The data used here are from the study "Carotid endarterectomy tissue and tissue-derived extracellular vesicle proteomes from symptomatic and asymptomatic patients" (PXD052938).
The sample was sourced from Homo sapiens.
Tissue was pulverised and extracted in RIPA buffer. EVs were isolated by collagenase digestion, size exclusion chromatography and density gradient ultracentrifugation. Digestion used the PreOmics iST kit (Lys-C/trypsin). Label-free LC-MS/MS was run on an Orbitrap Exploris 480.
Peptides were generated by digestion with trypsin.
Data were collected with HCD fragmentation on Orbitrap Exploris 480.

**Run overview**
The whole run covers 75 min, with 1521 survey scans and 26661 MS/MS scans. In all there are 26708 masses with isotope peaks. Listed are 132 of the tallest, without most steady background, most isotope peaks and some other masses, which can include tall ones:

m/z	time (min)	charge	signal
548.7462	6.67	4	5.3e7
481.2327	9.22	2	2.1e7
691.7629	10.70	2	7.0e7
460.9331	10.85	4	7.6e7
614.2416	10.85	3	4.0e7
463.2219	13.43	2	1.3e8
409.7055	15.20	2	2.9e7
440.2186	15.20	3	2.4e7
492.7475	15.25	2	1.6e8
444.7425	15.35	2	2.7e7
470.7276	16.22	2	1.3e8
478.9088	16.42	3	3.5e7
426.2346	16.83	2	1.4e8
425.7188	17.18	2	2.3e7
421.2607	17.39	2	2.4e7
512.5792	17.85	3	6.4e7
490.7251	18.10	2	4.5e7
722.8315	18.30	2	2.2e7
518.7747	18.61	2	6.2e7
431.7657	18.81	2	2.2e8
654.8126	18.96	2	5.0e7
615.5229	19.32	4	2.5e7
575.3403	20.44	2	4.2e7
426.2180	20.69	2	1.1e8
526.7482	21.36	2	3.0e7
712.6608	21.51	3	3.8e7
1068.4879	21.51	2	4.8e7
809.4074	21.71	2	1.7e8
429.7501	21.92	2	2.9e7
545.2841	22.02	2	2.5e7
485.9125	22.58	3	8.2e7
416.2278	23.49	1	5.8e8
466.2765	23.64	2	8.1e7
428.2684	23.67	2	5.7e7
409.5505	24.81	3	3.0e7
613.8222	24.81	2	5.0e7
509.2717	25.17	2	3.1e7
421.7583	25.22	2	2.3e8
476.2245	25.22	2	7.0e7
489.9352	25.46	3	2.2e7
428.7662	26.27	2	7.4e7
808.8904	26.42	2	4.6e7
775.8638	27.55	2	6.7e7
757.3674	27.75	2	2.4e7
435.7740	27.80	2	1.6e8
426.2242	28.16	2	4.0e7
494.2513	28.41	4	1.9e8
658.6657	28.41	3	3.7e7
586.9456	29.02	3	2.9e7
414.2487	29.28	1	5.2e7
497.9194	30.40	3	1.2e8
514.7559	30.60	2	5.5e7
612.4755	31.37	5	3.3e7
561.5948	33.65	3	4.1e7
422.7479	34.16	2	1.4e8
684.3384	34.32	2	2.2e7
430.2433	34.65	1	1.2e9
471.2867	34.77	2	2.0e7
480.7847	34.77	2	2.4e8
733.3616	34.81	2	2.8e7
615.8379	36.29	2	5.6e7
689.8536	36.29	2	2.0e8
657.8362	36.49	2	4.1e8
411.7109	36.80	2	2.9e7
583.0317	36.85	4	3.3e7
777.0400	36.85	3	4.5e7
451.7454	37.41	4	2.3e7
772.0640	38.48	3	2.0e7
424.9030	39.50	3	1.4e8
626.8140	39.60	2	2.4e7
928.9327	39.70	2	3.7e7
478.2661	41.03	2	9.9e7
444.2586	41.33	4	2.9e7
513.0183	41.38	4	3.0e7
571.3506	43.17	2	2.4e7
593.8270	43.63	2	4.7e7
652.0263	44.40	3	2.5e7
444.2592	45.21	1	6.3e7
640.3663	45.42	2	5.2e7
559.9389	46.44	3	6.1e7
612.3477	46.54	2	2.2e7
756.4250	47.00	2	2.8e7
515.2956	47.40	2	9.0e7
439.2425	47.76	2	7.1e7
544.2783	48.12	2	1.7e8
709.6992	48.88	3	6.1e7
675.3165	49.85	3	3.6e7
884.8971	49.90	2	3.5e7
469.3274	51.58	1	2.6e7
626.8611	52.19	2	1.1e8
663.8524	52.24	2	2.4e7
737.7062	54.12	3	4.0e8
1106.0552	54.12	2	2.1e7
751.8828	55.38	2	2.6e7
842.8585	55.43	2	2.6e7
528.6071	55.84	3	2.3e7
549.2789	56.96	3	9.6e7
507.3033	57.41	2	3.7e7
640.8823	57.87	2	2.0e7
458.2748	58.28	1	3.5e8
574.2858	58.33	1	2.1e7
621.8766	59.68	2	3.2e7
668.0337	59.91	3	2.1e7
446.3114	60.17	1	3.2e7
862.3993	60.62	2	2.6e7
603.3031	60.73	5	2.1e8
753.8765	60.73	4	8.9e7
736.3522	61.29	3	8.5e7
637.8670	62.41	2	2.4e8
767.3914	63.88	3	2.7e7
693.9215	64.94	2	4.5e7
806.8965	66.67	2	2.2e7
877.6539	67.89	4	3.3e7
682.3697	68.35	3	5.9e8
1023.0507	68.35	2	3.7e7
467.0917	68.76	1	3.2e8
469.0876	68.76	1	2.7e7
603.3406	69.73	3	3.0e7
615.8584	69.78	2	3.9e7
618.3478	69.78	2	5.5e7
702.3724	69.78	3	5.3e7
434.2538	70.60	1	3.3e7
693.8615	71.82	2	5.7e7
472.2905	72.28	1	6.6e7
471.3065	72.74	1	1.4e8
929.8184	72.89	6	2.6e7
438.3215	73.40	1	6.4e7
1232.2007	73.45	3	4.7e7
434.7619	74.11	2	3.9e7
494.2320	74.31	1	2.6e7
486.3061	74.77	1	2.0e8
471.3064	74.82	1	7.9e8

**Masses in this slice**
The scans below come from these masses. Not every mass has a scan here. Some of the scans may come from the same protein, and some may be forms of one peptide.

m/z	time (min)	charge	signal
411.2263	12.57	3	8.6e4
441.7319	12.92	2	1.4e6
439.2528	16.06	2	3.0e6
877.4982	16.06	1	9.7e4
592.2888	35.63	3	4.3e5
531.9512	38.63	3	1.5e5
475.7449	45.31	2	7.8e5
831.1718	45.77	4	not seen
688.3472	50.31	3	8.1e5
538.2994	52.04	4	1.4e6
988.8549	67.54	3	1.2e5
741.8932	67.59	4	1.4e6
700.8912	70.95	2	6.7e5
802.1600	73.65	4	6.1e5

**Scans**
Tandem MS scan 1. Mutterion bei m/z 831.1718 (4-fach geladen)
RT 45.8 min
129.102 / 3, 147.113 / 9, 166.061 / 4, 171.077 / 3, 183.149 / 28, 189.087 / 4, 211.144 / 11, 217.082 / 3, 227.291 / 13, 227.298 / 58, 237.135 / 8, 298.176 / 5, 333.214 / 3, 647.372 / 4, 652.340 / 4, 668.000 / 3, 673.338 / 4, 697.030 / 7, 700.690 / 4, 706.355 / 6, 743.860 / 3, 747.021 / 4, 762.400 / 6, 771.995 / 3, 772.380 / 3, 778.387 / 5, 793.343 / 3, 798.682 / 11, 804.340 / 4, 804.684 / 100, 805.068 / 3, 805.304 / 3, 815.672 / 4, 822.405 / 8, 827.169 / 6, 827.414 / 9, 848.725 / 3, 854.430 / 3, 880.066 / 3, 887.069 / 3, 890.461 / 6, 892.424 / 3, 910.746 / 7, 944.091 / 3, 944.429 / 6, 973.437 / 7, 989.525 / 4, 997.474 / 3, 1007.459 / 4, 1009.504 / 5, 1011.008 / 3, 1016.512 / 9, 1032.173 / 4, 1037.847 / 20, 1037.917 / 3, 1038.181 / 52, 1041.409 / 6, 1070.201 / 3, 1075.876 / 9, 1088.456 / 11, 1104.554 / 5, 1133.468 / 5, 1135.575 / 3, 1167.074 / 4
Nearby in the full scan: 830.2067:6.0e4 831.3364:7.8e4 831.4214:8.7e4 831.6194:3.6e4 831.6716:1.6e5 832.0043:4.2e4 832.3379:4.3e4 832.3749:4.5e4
Peptide: PISINYRTEIDKPSQM[Oxidation]QVTDVQDNSISVK
Reliability: 75%
Lower-ranked matches: PISINYRTEIDKP[Oxidation]SQMQVTDVQDNSISVK, 10%
Source protein: Fibronectin (FN1, P02751)
Fragment annotation (first sequence): y1-18 (129.102); y1 (147.113); a2 (183.149); b2 (211.144); b3 (298.176); y3 (333.214); y6 (647.372); b17^3 (673.338); b18^3 (706.355); y7 (762.400); b20^3 (778.387); y8 (890.461); y9 (989.525); b17^2 (1009.504); y27^3 (1037.847); y27^3 13C (1038.181); y10 (1104.554); b20^2 (1167.074)

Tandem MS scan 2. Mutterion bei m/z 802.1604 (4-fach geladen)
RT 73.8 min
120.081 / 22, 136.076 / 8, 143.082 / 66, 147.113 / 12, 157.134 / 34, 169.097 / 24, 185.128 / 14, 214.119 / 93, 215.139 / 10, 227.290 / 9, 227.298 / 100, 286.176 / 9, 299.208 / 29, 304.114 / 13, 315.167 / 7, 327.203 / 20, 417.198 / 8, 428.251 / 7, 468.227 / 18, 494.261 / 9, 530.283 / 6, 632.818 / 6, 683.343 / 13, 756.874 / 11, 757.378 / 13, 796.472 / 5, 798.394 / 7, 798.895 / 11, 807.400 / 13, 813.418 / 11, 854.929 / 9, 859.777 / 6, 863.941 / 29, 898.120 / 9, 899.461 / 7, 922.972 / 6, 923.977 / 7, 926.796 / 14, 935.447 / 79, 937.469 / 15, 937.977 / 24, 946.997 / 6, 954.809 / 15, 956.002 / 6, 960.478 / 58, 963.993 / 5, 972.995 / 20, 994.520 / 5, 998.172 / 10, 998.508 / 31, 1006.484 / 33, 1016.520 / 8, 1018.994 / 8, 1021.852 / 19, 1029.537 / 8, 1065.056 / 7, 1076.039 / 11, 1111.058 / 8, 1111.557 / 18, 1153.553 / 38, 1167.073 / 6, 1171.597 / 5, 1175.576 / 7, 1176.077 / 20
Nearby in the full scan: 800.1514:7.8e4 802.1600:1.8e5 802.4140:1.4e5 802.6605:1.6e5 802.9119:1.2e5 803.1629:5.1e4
Peptide: AAAITSDILEALGRDGHFTLFAPTNEAFEK
Reliability: 90%
Source protein: Periostin (POSTN, Q15063)
Fragment annotation: imm. F (120.081); b2 (143.082); y1 (147.113); int(AI-28) (157.134); int(AP) (169.097); int(AI) (185.128); b3 (214.119); int(IT) (215.139); int(AIT) (286.176); a4 (299.208); int(TSD) (304.114); b4 (327.203); int(ITSD) (417.198); b5 (428.251); y8^2 (468.227); y4 (494.261); y25^3 (926.796); y8 (935.447); y26^3 (960.478); y27^3 (998.172); y27^3 13C (998.508); y9 (1006.484); y18^2 (1018.994); y28^3 (1021.852); y20^2 (1111.058); y20^2 13C (1111.557); y10 (1153.553); y21-17^2 (1167.073); y21^2 (1175.576)

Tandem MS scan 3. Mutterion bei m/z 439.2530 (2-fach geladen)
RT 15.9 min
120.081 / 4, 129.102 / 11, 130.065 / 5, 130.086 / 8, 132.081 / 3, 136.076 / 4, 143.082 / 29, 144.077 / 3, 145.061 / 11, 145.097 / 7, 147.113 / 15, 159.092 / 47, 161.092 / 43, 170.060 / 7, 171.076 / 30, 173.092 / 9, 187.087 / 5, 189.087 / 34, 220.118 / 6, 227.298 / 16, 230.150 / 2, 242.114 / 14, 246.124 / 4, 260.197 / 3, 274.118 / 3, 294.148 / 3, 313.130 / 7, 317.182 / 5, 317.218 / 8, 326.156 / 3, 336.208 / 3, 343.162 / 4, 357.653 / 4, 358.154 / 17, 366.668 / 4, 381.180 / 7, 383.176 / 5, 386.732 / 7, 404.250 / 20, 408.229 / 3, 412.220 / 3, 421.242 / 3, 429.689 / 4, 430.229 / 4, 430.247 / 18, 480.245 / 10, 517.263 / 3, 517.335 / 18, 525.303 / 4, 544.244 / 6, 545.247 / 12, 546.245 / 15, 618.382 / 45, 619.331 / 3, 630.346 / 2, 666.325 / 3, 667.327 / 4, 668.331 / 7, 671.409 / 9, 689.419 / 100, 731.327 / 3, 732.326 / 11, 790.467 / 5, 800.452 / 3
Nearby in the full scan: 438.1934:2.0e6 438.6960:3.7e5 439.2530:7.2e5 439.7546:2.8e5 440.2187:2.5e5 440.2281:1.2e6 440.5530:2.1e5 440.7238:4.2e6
Peptide: STATISGLK
Reliability: 99%
Source protein: Fibronectin (FN1, P02751)
Fragment annotation: y1-18 (129.102); y1-17 (130.086); int(SG) (145.061); int(TA-28) (145.097); y1 (147.113); a2 (161.092); b2-18 (171.076); int(TA) (173.092); b2 (189.087); b3-18 (242.114); y2 (260.197); y3 (317.218); y7-18^2 (336.208); b4-18 (343.162); y8-18^2 (386.732); y4 (404.250); precursor-18^2 (430.247); y5 (517.335); y6 (618.382); y7-18 (671.409); y7 (689.419); y8 (790.467)

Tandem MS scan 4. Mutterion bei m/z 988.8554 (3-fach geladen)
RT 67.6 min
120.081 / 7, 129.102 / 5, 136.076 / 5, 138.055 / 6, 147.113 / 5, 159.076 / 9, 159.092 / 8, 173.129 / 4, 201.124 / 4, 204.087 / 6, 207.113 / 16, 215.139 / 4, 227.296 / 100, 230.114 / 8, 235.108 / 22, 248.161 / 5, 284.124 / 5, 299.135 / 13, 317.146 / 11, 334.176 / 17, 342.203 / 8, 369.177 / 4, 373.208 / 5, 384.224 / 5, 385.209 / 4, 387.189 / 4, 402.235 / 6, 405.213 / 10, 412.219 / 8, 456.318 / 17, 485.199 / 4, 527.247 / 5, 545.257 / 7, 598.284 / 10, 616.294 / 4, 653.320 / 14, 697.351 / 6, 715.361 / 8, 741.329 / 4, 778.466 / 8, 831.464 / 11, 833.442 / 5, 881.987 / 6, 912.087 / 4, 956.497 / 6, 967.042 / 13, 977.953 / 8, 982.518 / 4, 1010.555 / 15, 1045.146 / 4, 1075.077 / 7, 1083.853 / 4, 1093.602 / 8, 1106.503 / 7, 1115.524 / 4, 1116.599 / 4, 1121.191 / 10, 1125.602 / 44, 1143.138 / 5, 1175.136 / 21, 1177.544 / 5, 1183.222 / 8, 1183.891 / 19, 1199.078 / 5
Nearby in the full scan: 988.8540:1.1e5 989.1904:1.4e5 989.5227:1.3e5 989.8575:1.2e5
Peptide: TGASIDAVTESGLTPLHVASFM[Oxidation]GHLPIVK
Reliability: 90%
Source protein: Ankyrin-1 (ANK1, P16157)
Fragment annotation: imm. F (120.081); y1-18 (129.102); y1 (147.113); b2 (159.076); b3 (230.114); b4-18 (299.135); b4 (317.146); int(ASID) (387.189); int(VASF) (405.213); b5-18 (412.219); y4 (456.318); b6-18 (527.247); b6 (545.257); b7-18 (598.284); b7 (616.294); b8-18 (697.351); b8 (715.361); y15^2 (831.464); y16^2 (881.987); y18^2 (967.042); y19^2 (1010.555); y20^2 (1075.077); y21-64^2 (1093.602); y21-18^2 (1116.599); y21^2 (1125.602); y22-64^2 (1143.138); y22^2 (1175.136)

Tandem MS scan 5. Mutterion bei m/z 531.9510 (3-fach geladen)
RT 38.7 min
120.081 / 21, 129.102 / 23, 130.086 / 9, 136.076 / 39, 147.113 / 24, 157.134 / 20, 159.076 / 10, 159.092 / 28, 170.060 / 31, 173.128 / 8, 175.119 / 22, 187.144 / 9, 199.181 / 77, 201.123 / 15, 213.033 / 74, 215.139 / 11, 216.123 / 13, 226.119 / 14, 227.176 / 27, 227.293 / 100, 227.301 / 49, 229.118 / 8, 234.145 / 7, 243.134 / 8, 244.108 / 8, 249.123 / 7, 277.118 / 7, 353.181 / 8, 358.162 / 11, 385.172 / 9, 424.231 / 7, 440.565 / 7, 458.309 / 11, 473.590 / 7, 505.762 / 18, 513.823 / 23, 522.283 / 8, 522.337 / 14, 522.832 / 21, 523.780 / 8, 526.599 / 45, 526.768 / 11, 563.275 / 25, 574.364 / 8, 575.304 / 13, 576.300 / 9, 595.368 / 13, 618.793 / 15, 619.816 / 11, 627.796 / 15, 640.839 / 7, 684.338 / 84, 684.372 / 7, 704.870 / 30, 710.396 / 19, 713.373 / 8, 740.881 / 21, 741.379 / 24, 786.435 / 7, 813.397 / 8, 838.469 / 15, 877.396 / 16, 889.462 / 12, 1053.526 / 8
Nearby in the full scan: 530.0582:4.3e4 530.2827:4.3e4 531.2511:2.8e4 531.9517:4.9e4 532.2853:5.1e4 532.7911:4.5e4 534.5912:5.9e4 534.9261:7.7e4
Peptide: IILEDYHDHGLLR
Reliability: 99%
Source protein: Triggering receptor expressed on myeloid cells 1 (TREM1, Q9NP99)
Fragment annotation: imm. Y (136.076); y1 (175.119); a2 (199.181); b2 (227.176); int(LED) (358.162); y7^2 (424.231); y4 (458.309); y8^2 (505.762); y9^2 (563.275); y5 (595.368); y10-18^2 (618.793); y10^2 (627.796); y11^2 (684.338); y6 (710.396); y12^2 (740.881); y12^2 13C (741.379)

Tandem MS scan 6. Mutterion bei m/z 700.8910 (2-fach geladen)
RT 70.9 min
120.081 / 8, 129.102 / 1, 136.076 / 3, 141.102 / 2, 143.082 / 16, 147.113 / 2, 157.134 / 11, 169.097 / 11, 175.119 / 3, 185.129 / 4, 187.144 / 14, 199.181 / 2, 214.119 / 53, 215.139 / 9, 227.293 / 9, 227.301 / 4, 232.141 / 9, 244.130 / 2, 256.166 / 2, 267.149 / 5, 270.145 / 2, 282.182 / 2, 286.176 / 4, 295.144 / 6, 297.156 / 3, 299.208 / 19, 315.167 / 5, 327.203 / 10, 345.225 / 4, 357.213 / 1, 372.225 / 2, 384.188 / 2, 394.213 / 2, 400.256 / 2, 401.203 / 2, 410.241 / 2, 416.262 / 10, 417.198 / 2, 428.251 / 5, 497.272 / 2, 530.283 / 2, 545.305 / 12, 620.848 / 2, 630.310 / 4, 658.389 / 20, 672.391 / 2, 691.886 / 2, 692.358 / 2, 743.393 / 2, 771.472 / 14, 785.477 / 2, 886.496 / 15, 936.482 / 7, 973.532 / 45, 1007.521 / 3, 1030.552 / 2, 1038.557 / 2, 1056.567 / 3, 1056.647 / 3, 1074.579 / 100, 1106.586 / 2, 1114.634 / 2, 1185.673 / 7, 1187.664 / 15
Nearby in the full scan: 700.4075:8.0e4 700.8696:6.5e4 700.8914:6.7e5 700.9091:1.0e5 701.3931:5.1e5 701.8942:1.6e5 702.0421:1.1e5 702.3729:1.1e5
Relative to scan 2, this peptide measures about 1804.85 Da lighter. The peaks in common include that scan's b2, b3, b4 and b5.
Peptide: AAAITSDILEALGR
Reliability: 99%
Source protein: Periostin (POSTN, Q15063)
Fragment annotation: b2 (143.082); int(AI-28) (157.134); y1 (175.119); int(AI) (185.129); int(IT-28) (187.144); b3 (214.119); int(IT) (215.139); y2 (232.141); int(AAI) (256.166); int(AIT) (286.176); a4 (299.208); b4 (327.203); y3 (345.225); int(AAIT) (357.213); a5 (400.256); b5-18 (410.241); y4 (416.262); int(ITSD) (417.198); b5 (428.251); b6-18 (497.272); y5 (545.305); y12-18^2 (620.848); b7 (630.310); y6 (658.389); precursor-18^2 (691.886); b8 (743.393); y7 (771.472); y8 (886.496); y9 (973.532); b11-18 (1038.557); b11 (1056.567); y10 (1074.579); y11 (1187.664)

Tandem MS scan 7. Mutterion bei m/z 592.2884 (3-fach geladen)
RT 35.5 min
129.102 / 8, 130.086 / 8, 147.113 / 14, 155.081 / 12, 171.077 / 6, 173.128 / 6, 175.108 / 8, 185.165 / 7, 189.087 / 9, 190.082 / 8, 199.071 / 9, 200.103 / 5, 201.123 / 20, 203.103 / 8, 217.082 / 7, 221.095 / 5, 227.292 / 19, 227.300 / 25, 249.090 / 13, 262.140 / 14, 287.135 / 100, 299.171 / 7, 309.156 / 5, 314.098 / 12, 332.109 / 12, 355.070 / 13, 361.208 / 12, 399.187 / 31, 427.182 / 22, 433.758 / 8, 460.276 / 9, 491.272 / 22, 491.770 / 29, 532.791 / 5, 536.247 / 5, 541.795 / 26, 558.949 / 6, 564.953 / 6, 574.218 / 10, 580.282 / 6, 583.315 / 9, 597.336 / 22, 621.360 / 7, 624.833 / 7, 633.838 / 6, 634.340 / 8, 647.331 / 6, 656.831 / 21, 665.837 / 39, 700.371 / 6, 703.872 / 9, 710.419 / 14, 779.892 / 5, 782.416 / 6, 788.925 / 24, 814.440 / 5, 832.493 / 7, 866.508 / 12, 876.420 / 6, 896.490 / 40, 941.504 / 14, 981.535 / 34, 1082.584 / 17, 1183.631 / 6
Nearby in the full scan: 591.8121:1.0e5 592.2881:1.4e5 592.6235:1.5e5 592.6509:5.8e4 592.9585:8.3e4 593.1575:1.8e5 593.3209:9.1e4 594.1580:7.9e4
Peptide: ESDIM[Oxidation]TTN[Deamidated]GVIHVVDK
Reliability: 99%
Source protein: Periostin (POSTN, Q15063)
Fragment annotation: y1-18 (129.102); y1-17 (130.086); y1 (147.113); int(TT-28) (175.108); a2 (189.087); b2-18 (199.071); int(TT) (203.103); b2 (217.082); int(M[Oxidation]T-28) (221.095); int(M[Oxidation]T) (249.090); y2 (262.140); y5^2 (299.171); b3-18 (314.098); b3 (332.109); y3 (361.208); b4-18 (427.182); y8^2 (433.758); y4 (460.276); y9^2 (491.272); y10-18^2 (532.791); y10^2 (541.795); b5-18 (574.218); y11-18^2 (583.315); y5 (597.336); y12-64^2 (633.838); y12-64^2 13C (634.340); y12-18^2 (656.831); y12^2 (665.837); y6 (710.419); y14^2 (779.892); y8 (866.508); y9 (981.535); y10 (1082.584); y11 (1183.631)

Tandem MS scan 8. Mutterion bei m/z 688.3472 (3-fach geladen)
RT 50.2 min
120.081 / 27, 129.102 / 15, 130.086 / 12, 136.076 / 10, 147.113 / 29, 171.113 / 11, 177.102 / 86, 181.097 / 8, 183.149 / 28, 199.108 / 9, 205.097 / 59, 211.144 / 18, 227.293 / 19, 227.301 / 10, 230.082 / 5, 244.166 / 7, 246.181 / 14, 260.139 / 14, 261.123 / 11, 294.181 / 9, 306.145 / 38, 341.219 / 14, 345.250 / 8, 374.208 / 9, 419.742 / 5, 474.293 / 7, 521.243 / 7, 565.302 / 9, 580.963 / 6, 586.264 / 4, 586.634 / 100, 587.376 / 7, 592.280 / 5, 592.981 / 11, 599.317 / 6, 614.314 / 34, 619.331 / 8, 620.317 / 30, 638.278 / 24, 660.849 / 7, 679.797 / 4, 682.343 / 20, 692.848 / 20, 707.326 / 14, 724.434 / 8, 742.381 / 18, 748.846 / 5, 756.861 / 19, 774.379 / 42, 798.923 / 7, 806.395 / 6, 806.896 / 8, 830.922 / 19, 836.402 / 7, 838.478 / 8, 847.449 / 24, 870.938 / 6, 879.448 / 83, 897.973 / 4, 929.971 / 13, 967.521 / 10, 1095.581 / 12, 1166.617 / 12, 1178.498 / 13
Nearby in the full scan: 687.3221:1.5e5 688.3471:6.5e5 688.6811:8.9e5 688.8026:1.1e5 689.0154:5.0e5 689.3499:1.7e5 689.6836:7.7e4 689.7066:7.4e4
Peptide: GFTPLYM[Oxidation]AAQENHLEVVK
Reliability: 99%
Source protein: Ankyrin-1 (ANK1, P16157) (or a close relative)
Fragment annotation: imm. F (120.081); y1-18 (129.102); y1-17 (130.086); imm. Y (136.076); y1 (147.113); int(TP-28) (171.113); a2 (177.102); int(TP-18) (181.097); int(PL-28) (183.149); int(TP) (199.108); b2 (205.097); int(PL) (211.144); y2 (246.181); b3 (306.145); y3 (345.250); int(PLY) (374.208); y7^2 (419.742); y4 (474.293); int(PLYM[Oxidation]) (521.243); y15^3 (586.634); y5 (587.376); int(PLYM[Oxidation]A) (592.280); y11^2 (619.331); y16^3 (620.317); y12-64^2 (660.849); precursor-18^3 (682.343); y12^2 (692.848); y6 (724.434); y13-64^2 (742.381); y13^2 (774.379); y14-64^2 (798.923); y14^2 (830.922); y7 (838.478); y15-64^2 (847.449); y15-17^2 (870.938); y15^2 (879.448); y16-64^2 (897.973); y16^2 (929.971); y8 (967.521); y9 (1095.581); y10 (1166.617)

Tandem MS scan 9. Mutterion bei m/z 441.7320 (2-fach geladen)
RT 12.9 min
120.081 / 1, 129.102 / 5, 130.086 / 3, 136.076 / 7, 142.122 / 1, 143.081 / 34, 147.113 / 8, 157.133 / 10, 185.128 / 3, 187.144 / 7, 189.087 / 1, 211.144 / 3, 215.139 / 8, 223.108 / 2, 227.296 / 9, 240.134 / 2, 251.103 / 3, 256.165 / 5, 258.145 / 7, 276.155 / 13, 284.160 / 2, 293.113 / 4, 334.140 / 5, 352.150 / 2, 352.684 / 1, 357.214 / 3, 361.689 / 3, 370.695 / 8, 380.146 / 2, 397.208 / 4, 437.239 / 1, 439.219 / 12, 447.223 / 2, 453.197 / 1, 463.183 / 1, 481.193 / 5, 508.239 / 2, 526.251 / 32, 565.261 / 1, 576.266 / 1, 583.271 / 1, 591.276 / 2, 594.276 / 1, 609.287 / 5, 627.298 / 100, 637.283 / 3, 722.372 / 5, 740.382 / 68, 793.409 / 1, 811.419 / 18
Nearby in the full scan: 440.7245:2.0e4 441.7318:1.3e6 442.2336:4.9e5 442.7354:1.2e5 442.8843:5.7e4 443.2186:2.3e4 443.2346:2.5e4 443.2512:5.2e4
Peptide: AAITSYEK
Reliability: 99%
Source protein: High affinity immunoglobulin epsilon receptor subunit gamma (FCER1G, P30273)
Fragment annotation: y1-18 (129.102); y1-17 (130.086); imm. Y (136.076); b2 (143.081); y1 (147.113); int(AI-28) (157.133); int(AI) (185.128); int(IT-28) (187.144); int(TS) (189.087); int(IT) (215.139); int(SY-28) (223.108); int(SY) (251.103); b3 (256.165); y2-18 (258.145); y2 (276.155); int(YE) (293.113); int(TSY-18) (334.140); int(TSY) (352.150); b4 (357.214); y6-18^2 (361.689); y6^2 (370.695); int(SYE) (380.146); y7-18^2 (397.208); y3 (439.219); int(TSYE) (481.193); y4-18 (508.239); y4 (526.251); y5-18 (609.287); y5 (627.298); y6-18 (722.372); y6 (740.382); y7-18 (793.409); y7 (811.419)

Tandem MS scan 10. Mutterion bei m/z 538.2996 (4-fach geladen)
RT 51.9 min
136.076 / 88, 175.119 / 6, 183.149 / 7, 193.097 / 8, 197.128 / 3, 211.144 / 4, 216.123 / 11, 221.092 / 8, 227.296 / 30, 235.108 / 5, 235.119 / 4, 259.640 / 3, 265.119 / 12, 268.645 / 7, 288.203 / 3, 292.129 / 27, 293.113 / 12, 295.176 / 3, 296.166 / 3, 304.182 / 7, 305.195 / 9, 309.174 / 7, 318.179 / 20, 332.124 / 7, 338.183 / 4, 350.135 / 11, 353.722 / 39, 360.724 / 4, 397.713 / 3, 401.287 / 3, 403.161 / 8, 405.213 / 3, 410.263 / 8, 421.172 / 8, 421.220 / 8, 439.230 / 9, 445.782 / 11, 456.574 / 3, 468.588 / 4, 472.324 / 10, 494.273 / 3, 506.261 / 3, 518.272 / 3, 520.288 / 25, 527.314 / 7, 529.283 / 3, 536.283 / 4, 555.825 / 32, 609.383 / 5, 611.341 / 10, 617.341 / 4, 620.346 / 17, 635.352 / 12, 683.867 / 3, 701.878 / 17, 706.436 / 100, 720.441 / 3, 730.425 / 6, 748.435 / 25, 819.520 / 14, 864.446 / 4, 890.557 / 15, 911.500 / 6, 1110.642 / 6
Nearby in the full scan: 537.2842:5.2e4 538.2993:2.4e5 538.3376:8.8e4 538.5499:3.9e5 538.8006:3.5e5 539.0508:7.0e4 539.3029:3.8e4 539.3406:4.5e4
Peptide: VTHTVPIYEGYALPHAILR
Reliability: 95%
Source protein: Actin, cytoplasmic 2 (ACTG1, P63261) (or a close relative)
Fragment annotation: imm. Y (136.076); y1 (175.119); int(PI-28) (183.149); int(GY-28) (193.097); int(VP) (197.128); int(PI) (211.144); int(GY) (221.092); int(YA) (235.108); int(PH) (235.119); int(YE-28) (265.119); y2 (288.203); int(GYA) (292.129); int(YE) (293.113); y5^2 (305.195); b6-18^2 (309.174); b6^2 (318.179); int(YEG-18) (332.124); b3 (338.183); int(YEG) (350.135); y6^2 (353.722); y3 (401.287); int(GYAL) (405.213); y7^2 (410.263); int(EGYA) (421.172); b4-18 (421.220); b4 (439.230); y8^2 (445.782); y4 (472.324); b5-18 (520.288); y9^2 (527.314); y10^2 (555.825); y5 (609.383); y11-18^2 (611.341); b6-18 (617.341); y11^2 (620.346); b6 (635.352); y12^2 (701.878); y6 (706.436); a7 (720.441); b7-18 (730.425); b7 (748.435); y7 (819.520); y8 (890.557); b8 (911.500); y10 (1110.642)

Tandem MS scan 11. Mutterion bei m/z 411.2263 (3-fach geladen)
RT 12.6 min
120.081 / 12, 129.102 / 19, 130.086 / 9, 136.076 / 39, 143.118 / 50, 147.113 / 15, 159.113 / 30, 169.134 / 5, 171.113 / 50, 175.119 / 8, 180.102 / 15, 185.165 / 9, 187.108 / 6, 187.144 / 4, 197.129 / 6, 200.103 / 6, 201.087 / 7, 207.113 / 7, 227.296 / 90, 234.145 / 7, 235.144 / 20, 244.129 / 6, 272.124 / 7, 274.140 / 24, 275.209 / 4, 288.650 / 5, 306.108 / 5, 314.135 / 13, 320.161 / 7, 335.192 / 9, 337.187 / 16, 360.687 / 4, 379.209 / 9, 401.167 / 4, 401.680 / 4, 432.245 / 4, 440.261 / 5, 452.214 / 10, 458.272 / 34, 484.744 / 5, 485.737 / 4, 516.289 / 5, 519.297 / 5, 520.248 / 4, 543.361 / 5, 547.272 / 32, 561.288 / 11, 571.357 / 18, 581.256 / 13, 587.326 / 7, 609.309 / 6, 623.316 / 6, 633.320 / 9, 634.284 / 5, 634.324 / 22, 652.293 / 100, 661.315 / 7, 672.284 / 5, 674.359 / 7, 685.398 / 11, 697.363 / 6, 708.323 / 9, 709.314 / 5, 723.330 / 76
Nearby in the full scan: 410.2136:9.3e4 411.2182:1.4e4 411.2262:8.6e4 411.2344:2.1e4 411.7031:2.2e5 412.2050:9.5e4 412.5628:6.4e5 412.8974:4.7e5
Peptide: SRITINPDTSK
Reliability: 99%
Source protein: Immunoglobulin heavy variable 6-1 (IGHV6-1, A0A0B4J1U7)
Fragment annotation: y1-18 (129.102); y1-17 (130.086); y1 (147.113); y2 (234.145); y5^2 (274.140); y3 (335.192); b4-18 (440.261); b4 (458.272); a5 (543.361); y5 (547.272); b5 (571.357); y6 (661.315); b6 (685.398)

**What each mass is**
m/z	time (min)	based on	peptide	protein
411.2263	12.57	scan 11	SRITINPDTSK	IGHV6-1
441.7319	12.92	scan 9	AAITSYEK	FCER1G
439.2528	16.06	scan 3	STATISGLK	FN1
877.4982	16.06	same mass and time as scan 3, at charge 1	STATISGLK	FN1
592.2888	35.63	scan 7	ESDIM[Oxidation]TTN[Deamidated]GVIHVVDK	POSTN
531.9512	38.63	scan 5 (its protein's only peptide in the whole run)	IILEDYHDHGLLR	TREM1 (rests on one peptide)
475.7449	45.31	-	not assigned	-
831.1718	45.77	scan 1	PISINYRTEIDKPSQM[Oxidation]QVTDVQDNSISVK (site uncertain)	FN1
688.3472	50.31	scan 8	GFTPLYM[Oxidation]AAQENHLEVVK	ANK1 (or a close relative)
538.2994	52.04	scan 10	VTHTVPIYEGYALPHAILR	ACTG1 (or a close relative)
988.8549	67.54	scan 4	TGASIDAVTESGLTPLHVASFM[Oxidation]GHLPIVK	ANK1
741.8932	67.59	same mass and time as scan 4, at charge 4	TGASIDAVTESGLTPLHVASFM[Oxidation]GHLPIVK	ANK1
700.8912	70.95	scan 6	AAAITSDILEALGR	POSTN
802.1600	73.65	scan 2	AAAITSDILEALGRDGHFTLFAPTNEAFEK	POSTN

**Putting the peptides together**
- Scans 1 and 3: 2 peptides of Fibronectin (FN1, P02751). These scans cover residues 1592-1600 and 1624-1652 of its 2477 residues.
- Scans 2, 6 and 7: 3 peptides of Periostin (POSTN, Q15063). These scans cover residues 252-281 and 611-626 of its 836 residues.
- Scans 4 and 8: 2 peptides of Ankyrin-1 (ANK1, P16157). These scans cover residues 111-128 and 393-421 of its 1881 residues. 1 of the peptides could also come from a close relative.